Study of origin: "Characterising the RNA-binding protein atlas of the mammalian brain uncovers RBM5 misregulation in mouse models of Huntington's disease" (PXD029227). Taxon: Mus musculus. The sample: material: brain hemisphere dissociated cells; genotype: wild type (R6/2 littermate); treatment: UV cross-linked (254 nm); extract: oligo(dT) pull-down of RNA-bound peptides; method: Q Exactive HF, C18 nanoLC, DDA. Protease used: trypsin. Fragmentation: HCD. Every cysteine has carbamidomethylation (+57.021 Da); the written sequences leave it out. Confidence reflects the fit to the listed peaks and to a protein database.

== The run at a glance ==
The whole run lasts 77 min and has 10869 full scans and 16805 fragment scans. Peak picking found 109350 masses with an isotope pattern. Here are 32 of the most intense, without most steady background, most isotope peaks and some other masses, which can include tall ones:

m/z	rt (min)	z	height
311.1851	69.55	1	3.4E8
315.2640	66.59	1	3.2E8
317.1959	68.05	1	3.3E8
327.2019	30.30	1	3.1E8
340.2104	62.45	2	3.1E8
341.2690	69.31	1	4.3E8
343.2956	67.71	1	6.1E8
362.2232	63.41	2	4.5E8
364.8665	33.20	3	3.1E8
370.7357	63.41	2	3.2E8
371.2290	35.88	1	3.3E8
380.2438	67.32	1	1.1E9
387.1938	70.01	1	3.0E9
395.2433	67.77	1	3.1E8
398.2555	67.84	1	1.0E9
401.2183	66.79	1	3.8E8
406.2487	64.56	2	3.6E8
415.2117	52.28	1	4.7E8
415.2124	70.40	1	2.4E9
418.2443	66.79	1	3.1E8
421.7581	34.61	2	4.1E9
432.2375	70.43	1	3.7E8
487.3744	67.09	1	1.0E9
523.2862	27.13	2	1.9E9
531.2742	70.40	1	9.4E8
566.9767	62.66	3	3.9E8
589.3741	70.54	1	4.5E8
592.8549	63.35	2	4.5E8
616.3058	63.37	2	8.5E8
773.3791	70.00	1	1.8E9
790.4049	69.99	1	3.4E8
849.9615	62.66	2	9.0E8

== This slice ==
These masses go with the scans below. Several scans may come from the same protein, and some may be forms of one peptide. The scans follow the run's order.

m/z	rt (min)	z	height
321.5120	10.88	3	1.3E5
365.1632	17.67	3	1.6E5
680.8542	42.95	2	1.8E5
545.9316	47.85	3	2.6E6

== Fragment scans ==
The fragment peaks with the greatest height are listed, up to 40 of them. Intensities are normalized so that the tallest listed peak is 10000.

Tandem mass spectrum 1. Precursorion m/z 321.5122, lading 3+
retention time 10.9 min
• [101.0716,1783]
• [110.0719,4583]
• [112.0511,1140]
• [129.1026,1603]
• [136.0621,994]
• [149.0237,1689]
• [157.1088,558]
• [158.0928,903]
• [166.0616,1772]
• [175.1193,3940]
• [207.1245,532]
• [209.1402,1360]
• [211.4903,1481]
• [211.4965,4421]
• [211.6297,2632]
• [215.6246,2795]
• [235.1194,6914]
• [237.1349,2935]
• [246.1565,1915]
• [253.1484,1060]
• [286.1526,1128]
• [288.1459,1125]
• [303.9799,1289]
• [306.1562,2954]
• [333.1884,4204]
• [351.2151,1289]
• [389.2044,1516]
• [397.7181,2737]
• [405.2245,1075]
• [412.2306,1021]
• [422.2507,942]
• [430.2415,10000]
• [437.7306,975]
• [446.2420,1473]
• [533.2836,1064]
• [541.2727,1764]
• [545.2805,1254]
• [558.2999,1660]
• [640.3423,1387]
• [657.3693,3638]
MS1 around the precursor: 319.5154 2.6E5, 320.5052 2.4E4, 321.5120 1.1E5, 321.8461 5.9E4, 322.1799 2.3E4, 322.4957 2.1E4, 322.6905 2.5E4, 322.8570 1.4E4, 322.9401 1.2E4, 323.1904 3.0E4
Peptide: APHVQPSAR
How sure: 99%
What each peak is: 101.0716: imm. Q | 110.0719: imm. H | 157.1088: y_1-H2O+ | 158.0928: y_1-NH3+ | 175.1193: y_1+ | 207.1245: int PH-CO | 209.1402: int HV-CO | 215.6246: y_4++ | 235.1194: int PH | 237.1349: int HV | 246.1565: y_2+ | 288.1459: b_3-H2O+ | 306.1562: b_3+ | 333.1884: y_3+ | 389.2044: y_7-NH3++ | 397.7181: y_7++ | 405.2245: b_4+ | 412.2306: y_4-H2O+ | 430.2415: y_4+ | 437.7306: y_8-NH3++ | 446.2420: y_8++ | 533.2836: b_5+ | 541.2727: y_5-NH3+ | 558.2999: y_5+ | 640.3423: y_6-NH3+ | 657.3693: y_6+

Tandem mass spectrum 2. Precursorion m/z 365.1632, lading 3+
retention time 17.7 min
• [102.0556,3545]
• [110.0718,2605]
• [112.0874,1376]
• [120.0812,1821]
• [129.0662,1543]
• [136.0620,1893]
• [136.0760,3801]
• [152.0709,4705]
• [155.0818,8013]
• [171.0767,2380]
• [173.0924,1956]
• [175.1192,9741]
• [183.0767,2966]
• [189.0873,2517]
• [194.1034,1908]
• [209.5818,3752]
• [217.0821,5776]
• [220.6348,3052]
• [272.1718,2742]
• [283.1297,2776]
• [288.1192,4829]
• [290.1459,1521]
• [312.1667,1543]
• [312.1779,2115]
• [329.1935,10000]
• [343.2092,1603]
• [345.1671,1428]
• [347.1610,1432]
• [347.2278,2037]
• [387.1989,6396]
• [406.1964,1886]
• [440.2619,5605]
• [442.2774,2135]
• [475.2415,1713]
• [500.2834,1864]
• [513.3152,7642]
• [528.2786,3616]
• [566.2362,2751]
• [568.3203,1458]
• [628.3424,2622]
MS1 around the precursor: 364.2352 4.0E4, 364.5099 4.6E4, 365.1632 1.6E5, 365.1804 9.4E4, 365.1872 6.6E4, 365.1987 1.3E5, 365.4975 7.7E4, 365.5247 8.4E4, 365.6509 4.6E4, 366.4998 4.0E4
Peptide: EAEAAM[+31.9898]FHR
How sure: 35%
What each peak is: 102.0556: a_1+ | 110.0718: imm. H | 112.0874: imm. R-NH3 | 120.0812: imm. F | 173.0924: a_2+ | 175.1192: y_1+ | 183.0767: b_2-H2O+ | 312.1779: y_2+ | 347.1610: y_5++

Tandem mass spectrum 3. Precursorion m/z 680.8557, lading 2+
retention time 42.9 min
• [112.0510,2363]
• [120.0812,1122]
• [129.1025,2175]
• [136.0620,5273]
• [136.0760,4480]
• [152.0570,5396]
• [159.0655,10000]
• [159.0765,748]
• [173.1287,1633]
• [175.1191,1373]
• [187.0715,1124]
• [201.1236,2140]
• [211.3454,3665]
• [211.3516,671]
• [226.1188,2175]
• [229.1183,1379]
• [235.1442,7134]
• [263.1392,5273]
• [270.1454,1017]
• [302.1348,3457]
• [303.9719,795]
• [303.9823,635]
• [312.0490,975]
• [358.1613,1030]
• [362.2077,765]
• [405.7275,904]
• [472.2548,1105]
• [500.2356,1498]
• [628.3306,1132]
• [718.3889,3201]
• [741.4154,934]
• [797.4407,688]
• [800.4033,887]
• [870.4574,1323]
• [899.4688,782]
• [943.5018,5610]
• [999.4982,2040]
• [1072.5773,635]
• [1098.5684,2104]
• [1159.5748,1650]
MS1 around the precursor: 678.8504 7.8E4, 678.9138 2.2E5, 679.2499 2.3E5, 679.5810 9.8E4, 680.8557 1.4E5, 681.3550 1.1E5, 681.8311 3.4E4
Peptide: VYVEELKPTPEG
How sure: 99%
What each peak is: 136.0760: imm. Y | 187.0715: y_2-H2O+ | 235.1442: a_2+ | 263.1392: b_2+ | 302.1348: y_3+ | 358.1613: int VEE | 362.2077: b_3+ | 500.2356: y_5+ | 628.3306: y_6+ | 741.4154: y_7+ | 870.4574: y_8+ | 999.4982: y_9+ | 1098.5684: y_10+

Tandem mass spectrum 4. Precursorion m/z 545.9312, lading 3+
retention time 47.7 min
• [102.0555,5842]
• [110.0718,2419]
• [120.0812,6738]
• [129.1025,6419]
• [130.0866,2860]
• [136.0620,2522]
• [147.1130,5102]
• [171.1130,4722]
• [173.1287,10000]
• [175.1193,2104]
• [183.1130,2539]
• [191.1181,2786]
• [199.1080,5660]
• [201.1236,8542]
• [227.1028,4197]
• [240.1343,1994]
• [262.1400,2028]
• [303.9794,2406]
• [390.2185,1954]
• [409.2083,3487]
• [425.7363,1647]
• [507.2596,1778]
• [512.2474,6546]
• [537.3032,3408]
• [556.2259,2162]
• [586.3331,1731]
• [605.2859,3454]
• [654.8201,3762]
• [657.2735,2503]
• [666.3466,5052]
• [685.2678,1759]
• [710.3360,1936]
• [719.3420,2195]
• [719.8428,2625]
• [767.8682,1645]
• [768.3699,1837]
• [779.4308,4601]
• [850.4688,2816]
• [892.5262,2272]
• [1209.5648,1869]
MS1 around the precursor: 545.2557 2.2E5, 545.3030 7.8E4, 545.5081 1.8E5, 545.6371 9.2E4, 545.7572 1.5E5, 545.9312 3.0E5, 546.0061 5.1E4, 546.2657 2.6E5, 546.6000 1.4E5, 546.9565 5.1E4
Peptide: TPEVDDEALEKFDK
How sure: 99%
What each peak is: 102.0555: imm. E | 120.0812: imm. F | 129.1025: y_1-H2O+ | 130.0866: y_1-NH3+ | 147.1130: y_1+ | 171.1130: a_2+ | 199.1080: b_2+ | 227.1028: int PE | 262.1400: y_2+ | 390.2185: y_6++ | 409.2083: y_3+ | 425.7363: y_7++ | 512.2474: y_13+++ | 537.3032: y_4+ | 556.2259: int PEVDD | 605.2859: y_10++ | 654.8201: y_11++ | 657.2735: b_6+ | 666.3466: y_5+ | 685.2678: int PEVDDE | 710.3360: y_12-H2O++ | 719.3420: y_12++ | 719.8428: y_12++ iso1 | 767.8682: y_13++ | 768.3699: y_13++ iso1 | 779.4308: y_6+ | 850.4688: y_7+ | 1209.5648: y_10+

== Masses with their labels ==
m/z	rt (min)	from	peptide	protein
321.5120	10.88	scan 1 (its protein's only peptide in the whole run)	APHVQPSAR	Fam8a1 (rests on one peptide)
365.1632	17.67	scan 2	EAEAAM[+31.9898]FHR (only a guess)	a variant or close relative of Pkm, if the peptide is right
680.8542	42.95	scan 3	VYVEELKPTPEG	LGB of Bos taurus, a contaminant
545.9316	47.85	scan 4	TPEVDDEALEKFDK	LGB of Bos taurus, a contaminant

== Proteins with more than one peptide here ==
- Scans 3 and 4: 2 peptides of Beta-lactoglobulin (LGB, P02754, Bos taurus), a common contaminant. These scans cover residues 57-68 and 141-154 of its 178 residues.